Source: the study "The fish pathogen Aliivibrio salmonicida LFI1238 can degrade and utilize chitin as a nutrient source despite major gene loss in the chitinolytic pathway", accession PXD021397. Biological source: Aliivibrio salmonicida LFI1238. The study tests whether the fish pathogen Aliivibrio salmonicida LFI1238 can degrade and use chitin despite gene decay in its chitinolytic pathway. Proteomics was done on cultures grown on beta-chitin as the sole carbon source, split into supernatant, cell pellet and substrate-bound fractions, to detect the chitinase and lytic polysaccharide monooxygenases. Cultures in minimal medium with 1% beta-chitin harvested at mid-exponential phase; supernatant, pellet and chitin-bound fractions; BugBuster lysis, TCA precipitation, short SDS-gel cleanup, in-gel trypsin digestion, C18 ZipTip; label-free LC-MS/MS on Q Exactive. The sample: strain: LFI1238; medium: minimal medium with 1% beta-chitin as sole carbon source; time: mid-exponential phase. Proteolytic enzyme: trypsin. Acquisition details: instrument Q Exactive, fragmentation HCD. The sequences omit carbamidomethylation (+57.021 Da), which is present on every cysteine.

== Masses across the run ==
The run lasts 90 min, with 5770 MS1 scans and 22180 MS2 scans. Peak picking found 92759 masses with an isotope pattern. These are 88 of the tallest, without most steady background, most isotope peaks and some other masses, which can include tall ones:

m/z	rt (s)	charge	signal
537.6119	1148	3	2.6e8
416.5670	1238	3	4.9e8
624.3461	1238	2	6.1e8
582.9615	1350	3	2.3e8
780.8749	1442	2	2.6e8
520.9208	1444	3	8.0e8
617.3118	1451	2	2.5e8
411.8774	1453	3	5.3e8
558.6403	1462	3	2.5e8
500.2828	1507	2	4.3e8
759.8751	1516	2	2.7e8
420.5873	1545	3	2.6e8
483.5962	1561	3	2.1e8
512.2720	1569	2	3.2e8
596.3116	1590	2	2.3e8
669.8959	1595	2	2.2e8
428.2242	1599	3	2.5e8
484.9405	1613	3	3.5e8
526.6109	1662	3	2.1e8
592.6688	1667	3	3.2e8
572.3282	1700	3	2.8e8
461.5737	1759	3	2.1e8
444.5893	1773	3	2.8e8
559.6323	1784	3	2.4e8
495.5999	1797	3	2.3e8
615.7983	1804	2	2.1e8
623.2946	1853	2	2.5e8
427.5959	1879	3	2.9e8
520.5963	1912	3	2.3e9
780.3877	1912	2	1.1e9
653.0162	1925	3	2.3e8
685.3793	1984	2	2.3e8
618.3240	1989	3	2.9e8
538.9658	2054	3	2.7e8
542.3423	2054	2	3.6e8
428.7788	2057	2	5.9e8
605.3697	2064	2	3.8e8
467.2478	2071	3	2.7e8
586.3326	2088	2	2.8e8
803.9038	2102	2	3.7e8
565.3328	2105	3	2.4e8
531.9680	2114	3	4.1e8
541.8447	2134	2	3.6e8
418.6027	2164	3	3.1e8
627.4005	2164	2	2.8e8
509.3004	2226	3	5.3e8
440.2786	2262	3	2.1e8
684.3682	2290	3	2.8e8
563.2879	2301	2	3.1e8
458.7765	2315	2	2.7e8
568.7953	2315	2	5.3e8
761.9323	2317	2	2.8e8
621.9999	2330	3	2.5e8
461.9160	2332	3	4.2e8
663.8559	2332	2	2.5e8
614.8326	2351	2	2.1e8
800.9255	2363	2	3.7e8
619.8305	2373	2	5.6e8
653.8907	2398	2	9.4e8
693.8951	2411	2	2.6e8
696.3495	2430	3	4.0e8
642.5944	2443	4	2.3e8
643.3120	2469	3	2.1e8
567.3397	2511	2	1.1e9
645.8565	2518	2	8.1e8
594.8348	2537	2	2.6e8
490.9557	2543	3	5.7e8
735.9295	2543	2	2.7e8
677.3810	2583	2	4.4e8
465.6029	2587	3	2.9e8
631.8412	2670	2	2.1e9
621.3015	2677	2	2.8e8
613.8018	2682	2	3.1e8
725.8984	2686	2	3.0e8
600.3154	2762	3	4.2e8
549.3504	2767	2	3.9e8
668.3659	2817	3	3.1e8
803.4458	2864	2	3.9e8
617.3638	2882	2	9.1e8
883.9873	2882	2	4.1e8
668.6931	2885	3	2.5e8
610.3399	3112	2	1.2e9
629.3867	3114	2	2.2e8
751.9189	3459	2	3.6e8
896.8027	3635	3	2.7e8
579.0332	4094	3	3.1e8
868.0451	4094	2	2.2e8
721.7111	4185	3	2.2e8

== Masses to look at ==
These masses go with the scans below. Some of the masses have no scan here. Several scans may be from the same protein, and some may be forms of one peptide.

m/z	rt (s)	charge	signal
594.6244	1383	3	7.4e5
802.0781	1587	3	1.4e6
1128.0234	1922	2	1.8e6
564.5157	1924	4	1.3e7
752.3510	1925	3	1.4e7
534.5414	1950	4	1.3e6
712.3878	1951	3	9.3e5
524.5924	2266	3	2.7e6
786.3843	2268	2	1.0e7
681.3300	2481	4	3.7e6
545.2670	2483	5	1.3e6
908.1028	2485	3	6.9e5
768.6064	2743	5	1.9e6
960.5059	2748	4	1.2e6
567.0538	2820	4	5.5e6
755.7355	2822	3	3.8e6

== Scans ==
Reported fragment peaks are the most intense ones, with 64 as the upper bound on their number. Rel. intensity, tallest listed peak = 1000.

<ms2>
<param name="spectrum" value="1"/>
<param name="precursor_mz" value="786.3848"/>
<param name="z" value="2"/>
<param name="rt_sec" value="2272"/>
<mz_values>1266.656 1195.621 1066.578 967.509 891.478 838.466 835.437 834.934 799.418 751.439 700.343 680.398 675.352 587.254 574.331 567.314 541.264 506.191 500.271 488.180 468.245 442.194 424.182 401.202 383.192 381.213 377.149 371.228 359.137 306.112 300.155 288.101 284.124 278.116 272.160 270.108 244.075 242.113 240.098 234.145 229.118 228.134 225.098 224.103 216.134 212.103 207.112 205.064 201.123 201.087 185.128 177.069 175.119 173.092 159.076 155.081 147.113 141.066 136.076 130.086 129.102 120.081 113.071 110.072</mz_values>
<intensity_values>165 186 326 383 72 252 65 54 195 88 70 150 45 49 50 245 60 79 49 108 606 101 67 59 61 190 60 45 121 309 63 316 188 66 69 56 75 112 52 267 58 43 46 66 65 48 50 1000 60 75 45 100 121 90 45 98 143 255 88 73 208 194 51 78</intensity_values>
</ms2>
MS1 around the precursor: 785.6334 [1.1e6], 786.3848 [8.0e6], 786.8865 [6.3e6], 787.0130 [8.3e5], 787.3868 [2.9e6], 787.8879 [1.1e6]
Fragment annotation:
| m/z | ion |
|---|---|
| 147.113 | y(1) +K |
| 234.145 | y(2) +S |
| 381.213 | y(3) +F |
| 468.245 | y(4) +S |
| 567.314 | y(5) +V |
| 680.398 | y(6) +L |
| 751.439 | y(7) +A |
| 838.466 | y(8) +S |
| 967.509 | y(9) +E |
| 1066.578 | y(10) +V |
| 1195.621 | y(11) +E |
| 1266.656 | y(12) +A |
| 205.064 | b(2) +M(ox)G |
| 306.112 | b(3) +T |
| 377.149 | b(4) +A |
| 506.191 | b(5) +E |
| 129.102 | y(1)-H2O |
| 130.086 | y(1)-NH3 |
| 216.134 | y(2)-H2O |
| 675.352 | y(13)-H2O 2+ |
| 141.066 | b(2)-CH4SO |
| 242.113 | b(3)-CH4SO |
| 288.101 | b(3)-H2O |
| 359.137 | b(4)-H2O |
| 442.194 | b(5)-CH4SO |
| 488.180 | b(5)-H2O |
| 541.264 | b(6)-CH4SO |
| 587.254 | b(6)-H2O |
| 177.069 | a(2) |
| 278.116 | a(3) |
| 155.081 | int. TA-H2O |
| 159.076 | int. GT |
| 173.092 | int. TA |
| 185.128 | int. AL |
| 201.087 | int. AE |
| 201.123 | int. EV-CO |
| 229.118 | int. EV |
| 272.160 | int. SAL |
| 300.155 | int. AEV |
| 371.228 | int. SALV |
| 401.202 | int. TAEV |
| 120.081 | immonium F |
Best candidate: M(ox)GTAEVESALVSFSK, firm, 99%
From: Acetyl-coenzyme A synthetase (acs, B6EN99)

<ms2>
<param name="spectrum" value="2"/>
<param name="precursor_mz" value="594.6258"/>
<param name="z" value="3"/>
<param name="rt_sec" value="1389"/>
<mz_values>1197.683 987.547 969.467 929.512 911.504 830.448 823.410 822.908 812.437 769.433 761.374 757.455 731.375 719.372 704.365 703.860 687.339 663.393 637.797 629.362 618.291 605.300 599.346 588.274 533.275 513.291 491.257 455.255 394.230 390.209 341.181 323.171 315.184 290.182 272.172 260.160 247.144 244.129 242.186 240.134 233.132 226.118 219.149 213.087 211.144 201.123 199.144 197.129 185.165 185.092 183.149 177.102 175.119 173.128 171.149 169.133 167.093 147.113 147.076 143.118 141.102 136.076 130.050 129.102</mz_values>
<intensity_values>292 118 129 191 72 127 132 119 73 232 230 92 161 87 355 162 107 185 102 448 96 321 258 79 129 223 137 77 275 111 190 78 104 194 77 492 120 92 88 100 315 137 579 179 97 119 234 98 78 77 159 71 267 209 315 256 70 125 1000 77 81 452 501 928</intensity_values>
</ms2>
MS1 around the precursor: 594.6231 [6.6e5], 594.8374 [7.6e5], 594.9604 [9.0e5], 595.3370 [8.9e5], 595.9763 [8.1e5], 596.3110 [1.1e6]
Fragment annotation:
| m/z | ion |
|---|---|
| 175.119 | y(1) +R |
| 394.230 | y(7) 2+ |
| 533.275 | y(9) 2+ +YD |
| 703.860 | y(12) 2+ +NNI |
| 761.374 | y(13) 2+ +D |
| 197.129 | b(2)-CH4SO |
| 233.132 | a(2) |
| 136.076 | immonium Y |
Best candidate: M(ox)IDNNIYDQASGLRR, good, 90%
From: Flagellar biosynthesis protein FlhG (Flagellar number regulator) (flhG, B6EJC1)

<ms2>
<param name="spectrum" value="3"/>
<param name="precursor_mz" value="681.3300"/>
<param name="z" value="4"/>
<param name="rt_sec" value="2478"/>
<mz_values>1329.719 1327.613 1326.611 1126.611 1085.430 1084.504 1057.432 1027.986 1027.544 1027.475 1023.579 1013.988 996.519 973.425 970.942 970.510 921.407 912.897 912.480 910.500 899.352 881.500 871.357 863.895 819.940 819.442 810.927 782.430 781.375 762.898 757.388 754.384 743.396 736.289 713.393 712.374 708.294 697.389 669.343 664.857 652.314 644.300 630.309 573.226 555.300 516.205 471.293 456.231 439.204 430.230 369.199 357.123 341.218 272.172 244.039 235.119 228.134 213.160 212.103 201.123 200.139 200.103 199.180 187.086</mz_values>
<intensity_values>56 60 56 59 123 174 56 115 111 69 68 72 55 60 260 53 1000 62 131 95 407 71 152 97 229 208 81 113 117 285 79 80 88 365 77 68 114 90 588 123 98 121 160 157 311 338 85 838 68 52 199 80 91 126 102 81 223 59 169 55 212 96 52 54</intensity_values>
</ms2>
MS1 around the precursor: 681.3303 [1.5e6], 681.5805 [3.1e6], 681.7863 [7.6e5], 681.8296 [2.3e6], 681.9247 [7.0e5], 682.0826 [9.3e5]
Fragment annotation:
| m/z | ion |
|---|---|
| 369.199 | y(3) +GHR |
| 456.231 | y(4) +S |
| 555.300 | y(5) +V |
| 669.343 | y(6) +N |
| 782.430 | y(7) +L |
| 881.500 | y(8) +V |
| 996.519 | y(9) +D |
| 712.374 | y(13) 2+ |
| 762.898 | y(14) 2+ +T |
| 819.442 | y(15) 2+ +I |
| 912.480 | y(16) 2+ +W |
| 516.205 | b(4) |
| 573.226 | b(5) +G |
| 736.289 | b(6) +Y |
| 899.352 | b(7) +Y |
| 1085.430 | b(8) +W |
| 863.895 | b(14) 2+ |
| 921.407 | b(15) 2+ +D |
| 970.942 | b(16) 2+ +V |
| 1027.475 | b(17) 2+ +L |
| 1084.504 | b(18) 2+ +N |
| 439.204 | y(4)-NH3 |
| 652.314 | y(6)-NH3 |
| 754.384 | y(14)-NH3 2+ |
| 810.927 | y(15)-NH3 2+ |
| 912.897 | b(15)-NH3 2+ |
| 708.294 | a(6) |
| 871.357 | a(7) |
| 1057.432 | a(8) |
| 200.139 | int. LN-CO |
| 213.160 | int. VL |
| 228.134 | int. LN |
| 819.940 | y(15) 2+ isotope |
Best candidate: RDEDGYYWITGRVDDVLNVSGHR, firm, 99%
From: Acetyl-coenzyme A synthetase (acs, B6EN99)

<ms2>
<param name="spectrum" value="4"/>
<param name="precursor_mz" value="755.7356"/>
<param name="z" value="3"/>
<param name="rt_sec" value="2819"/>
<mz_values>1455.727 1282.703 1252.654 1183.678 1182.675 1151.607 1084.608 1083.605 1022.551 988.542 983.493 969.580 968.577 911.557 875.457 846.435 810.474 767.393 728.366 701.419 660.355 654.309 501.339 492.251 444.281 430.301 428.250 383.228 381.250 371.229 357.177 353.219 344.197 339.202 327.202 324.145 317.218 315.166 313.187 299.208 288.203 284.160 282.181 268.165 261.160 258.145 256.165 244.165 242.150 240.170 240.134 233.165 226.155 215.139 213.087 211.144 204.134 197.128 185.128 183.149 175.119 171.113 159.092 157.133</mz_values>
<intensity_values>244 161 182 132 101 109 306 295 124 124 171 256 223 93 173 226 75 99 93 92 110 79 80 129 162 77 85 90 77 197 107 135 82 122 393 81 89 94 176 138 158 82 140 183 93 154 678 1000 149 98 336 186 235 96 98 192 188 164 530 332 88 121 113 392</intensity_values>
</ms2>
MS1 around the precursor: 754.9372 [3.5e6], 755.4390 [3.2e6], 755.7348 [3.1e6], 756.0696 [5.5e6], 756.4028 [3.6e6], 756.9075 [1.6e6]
Fragment annotation:
| m/z | ion |
|---|---|
| 244.165 | y(2) +PK |
| 444.281 | y(4) +SL |
| 660.355 | y(6) +TD |
| 846.435 | y(7) +W |
| 983.493 | y(8) +H |
| 492.251 | y(8) 2+ |
| 1455.727 | y(12) |
| 728.366 | y(12) 2+ |
| 258.145 | b(2) +KE |
| 371.229 | b(3) +I |
| 428.250 | b(4) +G |
| 810.474 | b(8) |
| 1022.551 | b(10) +PD |
| 1282.703 | b(12) +FL |
| 226.155 | y(2)-H2O |
| 240.134 | b(2)-H2O |
| 353.219 | b(3)-H2O |
| 1151.607 | b(11)-H2O |
| 268.165 | int. IGP |
| 282.181 | int. PIA |
| 339.202 | int. GPIA |
| 381.250 | int. IGPI |
| 383.228 | int. PIAT |
| 159.092 | immonium W |
Best candidate: KEIGPIATPDFLHWTDSLPK, firm, 99%
From: Acetyl-coenzyme A synthetase (acs, B6EN99)

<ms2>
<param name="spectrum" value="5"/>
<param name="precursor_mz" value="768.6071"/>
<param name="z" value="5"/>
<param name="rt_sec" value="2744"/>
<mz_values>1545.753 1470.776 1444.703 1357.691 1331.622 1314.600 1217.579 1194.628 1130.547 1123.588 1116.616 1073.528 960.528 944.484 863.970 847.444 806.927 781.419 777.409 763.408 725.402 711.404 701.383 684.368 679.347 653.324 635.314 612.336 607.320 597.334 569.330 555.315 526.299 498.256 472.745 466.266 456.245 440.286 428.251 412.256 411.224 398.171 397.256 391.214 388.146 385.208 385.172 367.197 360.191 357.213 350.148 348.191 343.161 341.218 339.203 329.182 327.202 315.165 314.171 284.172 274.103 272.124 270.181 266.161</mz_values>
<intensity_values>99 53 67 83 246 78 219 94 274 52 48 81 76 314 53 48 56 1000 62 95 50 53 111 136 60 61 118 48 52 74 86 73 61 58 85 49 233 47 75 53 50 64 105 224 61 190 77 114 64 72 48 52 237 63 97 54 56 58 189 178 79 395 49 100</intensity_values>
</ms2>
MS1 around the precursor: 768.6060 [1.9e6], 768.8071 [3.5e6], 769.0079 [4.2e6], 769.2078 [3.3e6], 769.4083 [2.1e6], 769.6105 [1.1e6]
Fragment annotation:
| m/z | ion |
|---|---|
| 284.172 | y(2) +HK |
| 397.256 | y(3) +L |
| 526.299 | y(4) +E |
| 597.334 | y(5) +A |
| 684.368 | y(6) +S |
| 781.419 | y(7) +P |
| 391.214 | y(7) 2+ |
| 944.484 | y(8) +Y |
| 472.745 | y(8) 2+ |
| 1073.528 | y(9) +E |
| 1130.547 | y(10) +G |
| 1217.579 | y(11) +S |
| 1331.622 | y(12) +N |
| 1444.703 | y(13) +L |
| 1545.753 | y(14) +T |
| 314.171 | b(3) +IAE |
| 385.208 | b(4) +A |
| 456.245 | b(5) +A |
| 569.330 | b(6) +I |
| 266.161 | y(2)-H2O |
| 763.408 | y(7)-H2O |
| 1314.600 | y(12)-NH3 |
| 367.197 | b(4)-H2O |
| 357.213 | a(4) |
| 428.251 | a(5) |
| 270.181 | int. IVG |
| 272.124 | int. AEA |
| 274.103 | int. SGE |
| 315.165 | int. LNS |
| 329.182 | int. TLN |
| 341.218 | int. AIVG |
| 343.161 | int. AEAA |
| 348.191 | int. AIY |
| 350.148 | int. PHD |
| 385.172 | int. PSAE |
| 388.146 | int. NSGE |
| 398.171 | int. YAY |
| 498.256 | int. PSAEL |
| 635.314 | int. PSAELH |
Best candidate: IAEAAIVGVPHDIKGQAIYAYITLNSGEYPSAELHK, good, 90%
From: Acetyl-coenzyme A synthetase (acs, B6EN99)

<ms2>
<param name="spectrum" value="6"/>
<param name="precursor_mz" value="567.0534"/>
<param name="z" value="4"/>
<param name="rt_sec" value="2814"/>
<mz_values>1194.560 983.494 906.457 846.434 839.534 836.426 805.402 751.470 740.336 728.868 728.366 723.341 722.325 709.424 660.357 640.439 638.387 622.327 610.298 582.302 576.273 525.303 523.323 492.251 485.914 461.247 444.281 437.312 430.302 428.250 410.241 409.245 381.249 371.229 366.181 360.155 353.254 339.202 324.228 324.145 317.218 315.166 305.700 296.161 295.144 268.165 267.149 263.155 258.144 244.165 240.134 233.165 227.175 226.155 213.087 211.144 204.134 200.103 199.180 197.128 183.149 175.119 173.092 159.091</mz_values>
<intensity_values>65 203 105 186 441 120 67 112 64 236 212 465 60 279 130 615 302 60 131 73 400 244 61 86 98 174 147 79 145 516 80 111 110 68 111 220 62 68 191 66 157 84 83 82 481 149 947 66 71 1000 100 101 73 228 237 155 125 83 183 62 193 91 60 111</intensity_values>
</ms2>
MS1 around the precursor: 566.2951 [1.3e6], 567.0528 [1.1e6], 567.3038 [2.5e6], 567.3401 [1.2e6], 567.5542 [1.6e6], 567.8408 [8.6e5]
Same neutral mass as scan 4, at another charge and at about the same time. Shared peaks include scan 4's b(4), y(2), y(4), y(6), y(7), y(8), y(8) 2+ and y(12) 2+.
Fragment annotation:
| m/z | ion |
|---|---|
| 244.165 | y(2) +PK |
| 444.281 | y(4) +SL |
| 660.357 | y(6) +TD |
| 846.434 | y(7) +W |
| 983.494 | y(8) +H |
| 492.251 | y(8) 2+ |
| 622.327 | y(10) 2+ +FL |
| 728.366 | y(12) 2+ +PD |
| 485.914 | y(12) 3+ |
| 258.144 | b(2) +KE |
| 371.229 | b(3) +I |
| 428.250 | b(4) +G |
| 525.303 | b(5) +P |
| 263.155 | b(5) 2+ |
| 638.387 | b(6) +I |
| 709.424 | b(7) +A |
| 226.155 | y(2)-H2O |
| 805.402 | y(14)-H2O 2+ |
| 240.134 | b(2)-H2O |
| 410.241 | b(4)-H2O |
| 268.165 | int. IGP |
| 339.202 | int. GPIA |
| 360.155 | int. PDF |
| 381.249 | int. IGPI |
| 610.298 | int. PDFLH |
| 159.091 | immonium W |
| 728.868 | y(12) 2+ isotope |
Best candidate: KEIGPIATPDFLHWTDSLPK, firm, 99%
From: Acetyl-coenzyme A synthetase (acs, B6EN99)

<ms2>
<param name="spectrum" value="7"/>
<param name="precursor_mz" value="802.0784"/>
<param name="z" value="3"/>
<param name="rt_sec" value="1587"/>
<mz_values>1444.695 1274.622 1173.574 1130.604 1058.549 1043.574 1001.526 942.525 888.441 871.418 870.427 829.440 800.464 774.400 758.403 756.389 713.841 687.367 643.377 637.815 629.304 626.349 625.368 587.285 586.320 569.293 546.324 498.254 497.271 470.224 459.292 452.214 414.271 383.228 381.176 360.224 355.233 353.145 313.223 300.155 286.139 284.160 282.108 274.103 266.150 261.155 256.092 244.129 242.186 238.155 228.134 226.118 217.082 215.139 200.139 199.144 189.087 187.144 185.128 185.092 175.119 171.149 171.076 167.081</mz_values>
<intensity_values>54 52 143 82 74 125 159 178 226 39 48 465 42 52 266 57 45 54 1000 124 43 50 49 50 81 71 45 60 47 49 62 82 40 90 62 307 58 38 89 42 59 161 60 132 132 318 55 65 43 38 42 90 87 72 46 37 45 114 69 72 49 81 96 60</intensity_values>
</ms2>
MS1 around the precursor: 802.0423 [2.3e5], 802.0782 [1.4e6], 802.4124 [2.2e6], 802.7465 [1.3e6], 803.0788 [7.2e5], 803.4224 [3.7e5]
Fragment annotation:
| m/z | ion |
|---|---|
| 261.155 | y(2) +NK |
| 360.224 | y(3) +V |
| 459.292 | y(4) +V |
| 546.324 | y(5) +S |
| 643.377 | y(6) +P |
| 758.403 | y(7) +D |
| 829.440 | y(8) +A |
| 942.525 | y(9) +L |
| 1043.574 | y(10) +T |
| 1130.604 | y(11) +S |
| 242.186 | b(2) +KI |
| 313.223 | b(3) +A |
| 414.271 | b(4) +T |
| 586.320 | b(6) +GD |
| 687.367 | b(7) +T |
| 774.400 | b(8) +S |
| 888.441 | b(9) +N |
| 1001.526 | b(10) +L |
| 1058.549 | b(11) +G |
| 1173.574 | b(12) +D |
| 587.285 | b(12) 2+ |
| 1274.622 | b(13) +T |
| 637.815 | b(13) 2+ |
| 244.129 | y(2)-NH3 |
| 625.368 | y(6)-H2O |
| 626.349 | y(6)-NH3 |
| 569.293 | b(6)-NH3 |
| 756.389 | b(8)-H2O |
| 870.427 | b(9)-H2O |
| 871.418 | b(9)-NH3 |
| 629.304 | b(13)-NH3 2+ |
| 1444.695 | b(15)-H2O |
| 167.081 | int. PS-H2O |
| 171.076 | int. TS-H2O |
| 171.149 | int. VV-CO |
| 185.092 | int. PS |
| 185.128 | int. IA |
| 187.144 | int. TL-CO |
| 189.087 | int. TS |
| 199.144 | int. VV |
| 200.139 | int. NL-CO |
| 215.139 | int. TL |
| 217.082 | int. DT |
| 228.134 | int. NL |
| 256.092 | int. TGD-H2O |
| 266.150 | int. PSV-H2O |
| 274.103 | int. TGD |
| 284.160 | int. PSV |
| 286.139 | int. LGD |
| 300.155 | int. LAD |
| 383.228 | int. PSVV |
| 497.271 | int. PSVVN |
Best candidate: KIATGDTSNLGDTSTLADPSVVNK, firm, 99%
From: Acetyl-coenzyme A synthetase (acs, B6EN99)

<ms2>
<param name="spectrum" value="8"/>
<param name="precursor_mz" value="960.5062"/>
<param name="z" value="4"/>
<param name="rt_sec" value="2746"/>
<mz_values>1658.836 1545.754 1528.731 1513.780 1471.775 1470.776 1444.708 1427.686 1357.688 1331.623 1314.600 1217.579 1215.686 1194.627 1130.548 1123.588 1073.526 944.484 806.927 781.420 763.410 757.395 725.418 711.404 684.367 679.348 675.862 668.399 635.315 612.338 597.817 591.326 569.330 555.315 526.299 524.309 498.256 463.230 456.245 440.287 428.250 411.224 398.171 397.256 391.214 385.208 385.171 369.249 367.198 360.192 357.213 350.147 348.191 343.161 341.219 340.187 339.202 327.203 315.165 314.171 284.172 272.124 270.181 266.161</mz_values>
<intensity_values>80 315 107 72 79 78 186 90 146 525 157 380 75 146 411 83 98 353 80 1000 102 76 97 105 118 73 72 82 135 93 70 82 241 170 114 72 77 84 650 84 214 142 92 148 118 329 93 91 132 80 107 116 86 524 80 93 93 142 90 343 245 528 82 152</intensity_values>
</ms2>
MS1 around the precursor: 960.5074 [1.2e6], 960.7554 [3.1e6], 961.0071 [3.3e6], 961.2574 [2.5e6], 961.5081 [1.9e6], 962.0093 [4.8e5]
The same neutral mass as scan 5, at another charge and at about the same time. The peaks in common include scan 5's y(7) 2+, y(8), y(9), y(10), y(11), y(12), y(13) and y(14).
Fragment annotation:
| m/z | ion |
|---|---|
| 284.172 | y(2) +HK |
| 397.256 | y(3) +L |
| 526.299 | y(4) +E |
| 684.367 | y(6) +SA |
| 781.420 | y(7) +P |
| 391.214 | y(7) 2+ |
| 944.484 | y(8) +Y |
| 1073.526 | y(9) +E |
| 1130.548 | y(10) +G |
| 1217.579 | y(11) +S |
| 1331.623 | y(12) +N |
| 1444.708 | y(13) +L |
| 1545.754 | y(14) +T |
| 1658.836 | y(15) +I |
| 314.171 | b(3) +IAE |
| 385.208 | b(4) +A |
| 456.245 | b(5) +A |
| 569.330 | b(6) +I |
| 668.399 | b(7) +V |
| 725.418 | b(8) +G |
| 266.161 | y(2)-H2O |
| 763.410 | y(7)-H2O |
| 1314.600 | y(12)-NH3 |
| 1427.686 | y(13)-NH3 |
| 1528.731 | y(14)-NH3 |
| 367.198 | b(4)-H2O |
| 357.213 | a(4) |
| 428.250 | a(5) |
| 270.181 | int. IVG |
| 272.124 | int. AEA |
| 315.165 | int. LNS |
| 341.219 | int. AIVG |
| 343.161 | int. AEAA |
| 348.191 | int. AIY |
| 350.147 | int. PHD |
| 369.249 | int. IVGV |
| 385.171 | int. PSAE |
| 398.171 | int. YAY |
| 463.230 | int. PHDI |
| 498.256 | int. PSAEL |
| 591.326 | int. PHDIK |
| 635.315 | int. PSAELH |
Best candidate: IAEAAIVGVPHDIKGQAIYAYITLNSGEYPSAELHK, firm, 99%
From: Acetyl-coenzyme A synthetase (acs, B6EN99)

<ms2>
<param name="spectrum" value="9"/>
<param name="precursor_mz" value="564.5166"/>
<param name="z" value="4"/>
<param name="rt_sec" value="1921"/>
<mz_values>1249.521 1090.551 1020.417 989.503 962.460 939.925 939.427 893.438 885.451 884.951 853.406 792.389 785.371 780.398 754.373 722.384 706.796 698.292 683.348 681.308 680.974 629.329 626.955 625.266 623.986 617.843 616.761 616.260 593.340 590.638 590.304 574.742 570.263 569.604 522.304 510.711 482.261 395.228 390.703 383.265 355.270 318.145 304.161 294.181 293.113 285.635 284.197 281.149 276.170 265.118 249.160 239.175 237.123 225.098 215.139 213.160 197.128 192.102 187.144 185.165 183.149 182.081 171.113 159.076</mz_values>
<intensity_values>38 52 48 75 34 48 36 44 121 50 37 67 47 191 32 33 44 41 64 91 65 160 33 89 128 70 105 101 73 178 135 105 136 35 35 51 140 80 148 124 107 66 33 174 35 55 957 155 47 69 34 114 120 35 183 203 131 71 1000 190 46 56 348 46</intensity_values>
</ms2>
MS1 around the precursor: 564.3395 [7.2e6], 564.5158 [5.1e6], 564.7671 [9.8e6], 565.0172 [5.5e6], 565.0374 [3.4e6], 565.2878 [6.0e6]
Fragment annotation:
| m/z | ion |
|---|---|
| 294.181 | y(2) +FK |
| 395.228 | y(3) +T |
| 482.261 | y(4) +S |
| 629.329 | y(5) +F |
| 792.389 | y(6) +Y |
| 893.438 | y(7) +T |
| 853.406 | y(13) 2+ |
| 939.427 | y(15) 2+ +GD |
| 680.974 | y(16) 3+ +Y |
| 215.139 | b(2) +TI |
| 276.170 | y(2)-H2O |
| 197.128 | b(2)-H2O |
| 187.144 | a(2) |
| 681.308 | y(16) 3+ isotope |
| 939.925 | y(15) 2+ isotope |
Best candidate: TIYGDHDRFEQTYFSTFK, firm, 99%
From: Acetyl-coenzyme A synthetase (acs, B6EN99)
Probable co-eluting peptide: EIYEAFVTR, 2+, precursor 564.29. Ions: y(4) 522.304, y(5) 593.340, y(6) 722.384, y(7) 885.451

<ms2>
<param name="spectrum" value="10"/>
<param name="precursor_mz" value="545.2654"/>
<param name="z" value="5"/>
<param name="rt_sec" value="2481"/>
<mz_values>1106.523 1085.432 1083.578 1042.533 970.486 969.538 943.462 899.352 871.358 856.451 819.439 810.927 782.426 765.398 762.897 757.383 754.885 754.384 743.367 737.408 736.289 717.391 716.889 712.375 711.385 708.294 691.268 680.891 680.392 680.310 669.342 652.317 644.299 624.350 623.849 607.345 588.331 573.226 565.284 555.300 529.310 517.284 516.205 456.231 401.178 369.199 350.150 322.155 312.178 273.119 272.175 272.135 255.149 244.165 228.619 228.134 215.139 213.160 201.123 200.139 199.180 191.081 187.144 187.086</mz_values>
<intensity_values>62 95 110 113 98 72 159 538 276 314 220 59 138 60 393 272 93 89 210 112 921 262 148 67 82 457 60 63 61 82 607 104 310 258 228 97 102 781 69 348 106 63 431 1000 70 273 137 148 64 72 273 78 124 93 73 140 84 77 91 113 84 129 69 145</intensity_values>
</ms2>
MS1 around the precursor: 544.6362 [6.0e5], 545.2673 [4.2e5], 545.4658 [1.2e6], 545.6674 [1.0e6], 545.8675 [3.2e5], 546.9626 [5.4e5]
Same neutral mass as scan 3, at another charge and at about the same time. The peaks in common include that scan's y(3), y(4), y(5), y(6), y(7), y(13) 2+, y(14) 2+ and y(15) 2+.
Fragment annotation:
| m/z | ion |
|---|---|
| 312.178 | y(2) +HR |
| 369.199 | y(3) +G |
| 456.231 | y(4) +S |
| 228.619 | y(4) 2+ |
| 555.300 | y(5) +V |
| 669.342 | y(6) +N |
| 782.426 | y(7) +L |
| 712.375 | y(13) 2+ |
| 762.897 | y(14) 2+ +T |
| 819.439 | y(15) 2+ +I |
| 272.135 | b(2) +RD |
| 401.178 | b(3) +E |
| 516.205 | b(4) +D |
| 573.226 | b(5) +G |
| 736.289 | b(6) +Y |
| 899.352 | b(7) +Y |
| 1085.432 | b(8) +W |
| 652.317 | y(6)-NH3 |
| 765.398 | y(7)-NH3 |
| 754.384 | y(14)-NH3 2+ |
| 810.927 | y(15)-NH3 2+ |
| 708.294 | a(6) |
| 871.358 | a(7) |
| 187.144 | int. IT-CO |
| 200.139 | int. LN-CO |
| 213.160 | int. VL |
| 215.139 | int. IT |
| 228.134 | int. LN |
| 322.155 | int. YW-CO |
| 350.150 | int. YW |
| 754.885 | y(14)-NH3 2+ isotope |
Best candidate: RDEDGYYWITGRVDDVLNVSGHR, firm, 99%
From: Acetyl-coenzyme A synthetase (acs, B6EN99)

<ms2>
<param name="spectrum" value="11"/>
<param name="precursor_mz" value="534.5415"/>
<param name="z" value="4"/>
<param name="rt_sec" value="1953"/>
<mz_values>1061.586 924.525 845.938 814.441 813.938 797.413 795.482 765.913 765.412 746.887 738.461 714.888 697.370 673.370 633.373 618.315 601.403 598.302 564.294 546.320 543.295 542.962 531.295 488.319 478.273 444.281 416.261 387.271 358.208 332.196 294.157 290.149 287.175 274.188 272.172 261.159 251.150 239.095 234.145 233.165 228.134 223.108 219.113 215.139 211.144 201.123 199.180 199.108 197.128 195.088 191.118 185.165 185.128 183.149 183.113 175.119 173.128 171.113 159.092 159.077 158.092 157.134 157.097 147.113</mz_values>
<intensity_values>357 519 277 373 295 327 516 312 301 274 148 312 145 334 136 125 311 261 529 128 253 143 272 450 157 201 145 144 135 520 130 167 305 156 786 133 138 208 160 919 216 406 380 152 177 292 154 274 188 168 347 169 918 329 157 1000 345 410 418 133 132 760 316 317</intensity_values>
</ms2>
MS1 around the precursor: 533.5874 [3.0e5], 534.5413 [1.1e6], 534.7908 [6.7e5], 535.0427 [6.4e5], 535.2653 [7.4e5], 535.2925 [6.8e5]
Fragment annotation:
| m/z | ion |
|---|---|
| 175.119 | y(1) +R |
| 274.188 | y(2) +V |
| 387.271 | y(3) +L |
| 488.319 | y(4) +T |
| 601.403 | y(5) +L |
| 738.461 | y(6) +H |
| 795.482 | y(7) +G |
| 924.525 | y(8) +E |
| 1061.586 | y(9) +H |
| 531.295 | y(9) 2+ |
| 673.370 | y(12) 2+ +GNL |
| 746.887 | y(13) 2+ +M(ox) |
| 797.413 | y(14) 2+ +T |
| 845.938 | y(15) 2+ +P |
| 564.294 | y(15) 3+ |
| 185.128 | b(2) +IA |
| 332.196 | b(3) +F |
| 158.092 | y(1)-NH3 |
| 714.888 | y(13)-CH4SO 2+ |
| 765.412 | y(14)-CH4SO 2+ |
| 813.938 | y(15)-CH4SO 2+ |
| 157.134 | a(2) |
| 171.113 | int. PT-CO |
| 183.149 | int. IP-CO |
| 191.118 | int. AF-CO |
| 195.088 | int. GH |
| 197.128 | int. LT-H2O |
| 199.108 | int. PT |
| 211.144 | int. IP |
| 215.139 | int. LT |
| 219.113 | int. AF |
| 228.134 | int. NL |
| 233.165 | int. FI-CO |
| 251.150 | int. LH |
| 261.159 | int. FI |
| 765.913 | y(14)-CH4SO 2+ isotope |
| 814.441 | y(15)-CH4SO 2+ isotope |
Best candidate: IAFIPTM(ox)GNLHEGHLTLVR, firm, 99%
From: Pantothenate synthetase (panC, B6ELE2)

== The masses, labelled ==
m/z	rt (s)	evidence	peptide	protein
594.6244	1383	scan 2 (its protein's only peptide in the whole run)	M(ox)IDNNIYDQASGLRR	flhG (rests on one peptide)
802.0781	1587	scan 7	KIATGDTSNLGDTSTLADPSVVNK	acs
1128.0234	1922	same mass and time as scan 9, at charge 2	TIYGDHDRFEQTYFSTFK	acs
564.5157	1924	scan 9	TIYGDHDRFEQTYFSTFK	acs
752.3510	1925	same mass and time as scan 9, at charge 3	TIYGDHDRFEQTYFSTFK	acs
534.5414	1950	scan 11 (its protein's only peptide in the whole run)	IAFIPTM(ox)GNLHEGHLTLVR	panC (rests on one peptide)
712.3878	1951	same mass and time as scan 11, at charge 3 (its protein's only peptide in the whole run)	IAFIPTM(ox)GNLHEGHLTLVR	panC (rests on one peptide)
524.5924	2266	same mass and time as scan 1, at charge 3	M(ox)GTAEVESALVSFSK	acs
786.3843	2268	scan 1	M(ox)GTAEVESALVSFSK	acs
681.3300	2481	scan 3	RDEDGYYWITGRVDDVLNVSGHR	acs
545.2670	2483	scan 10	RDEDGYYWITGRVDDVLNVSGHR	acs
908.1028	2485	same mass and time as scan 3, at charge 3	RDEDGYYWITGRVDDVLNVSGHR	acs
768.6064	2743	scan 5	IAEAAIVGVPHDIKGQAIYAYITLNSGEYPSAELHK	acs
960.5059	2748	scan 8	IAEAAIVGVPHDIKGQAIYAYITLNSGEYPSAELHK	acs
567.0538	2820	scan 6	KEIGPIATPDFLHWTDSLPK	acs
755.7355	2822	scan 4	KEIGPIATPDFLHWTDSLPK	acs

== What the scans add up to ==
- Scans 1, 3, 4, 5, 6, 7, 8, 9 and 10: 6 peptides of Acetyl-coenzyme A synthetase (acs, B6EN99). These scans cover residues 476-493, 504-577, 585-604 and 617-640 of its 649 residues.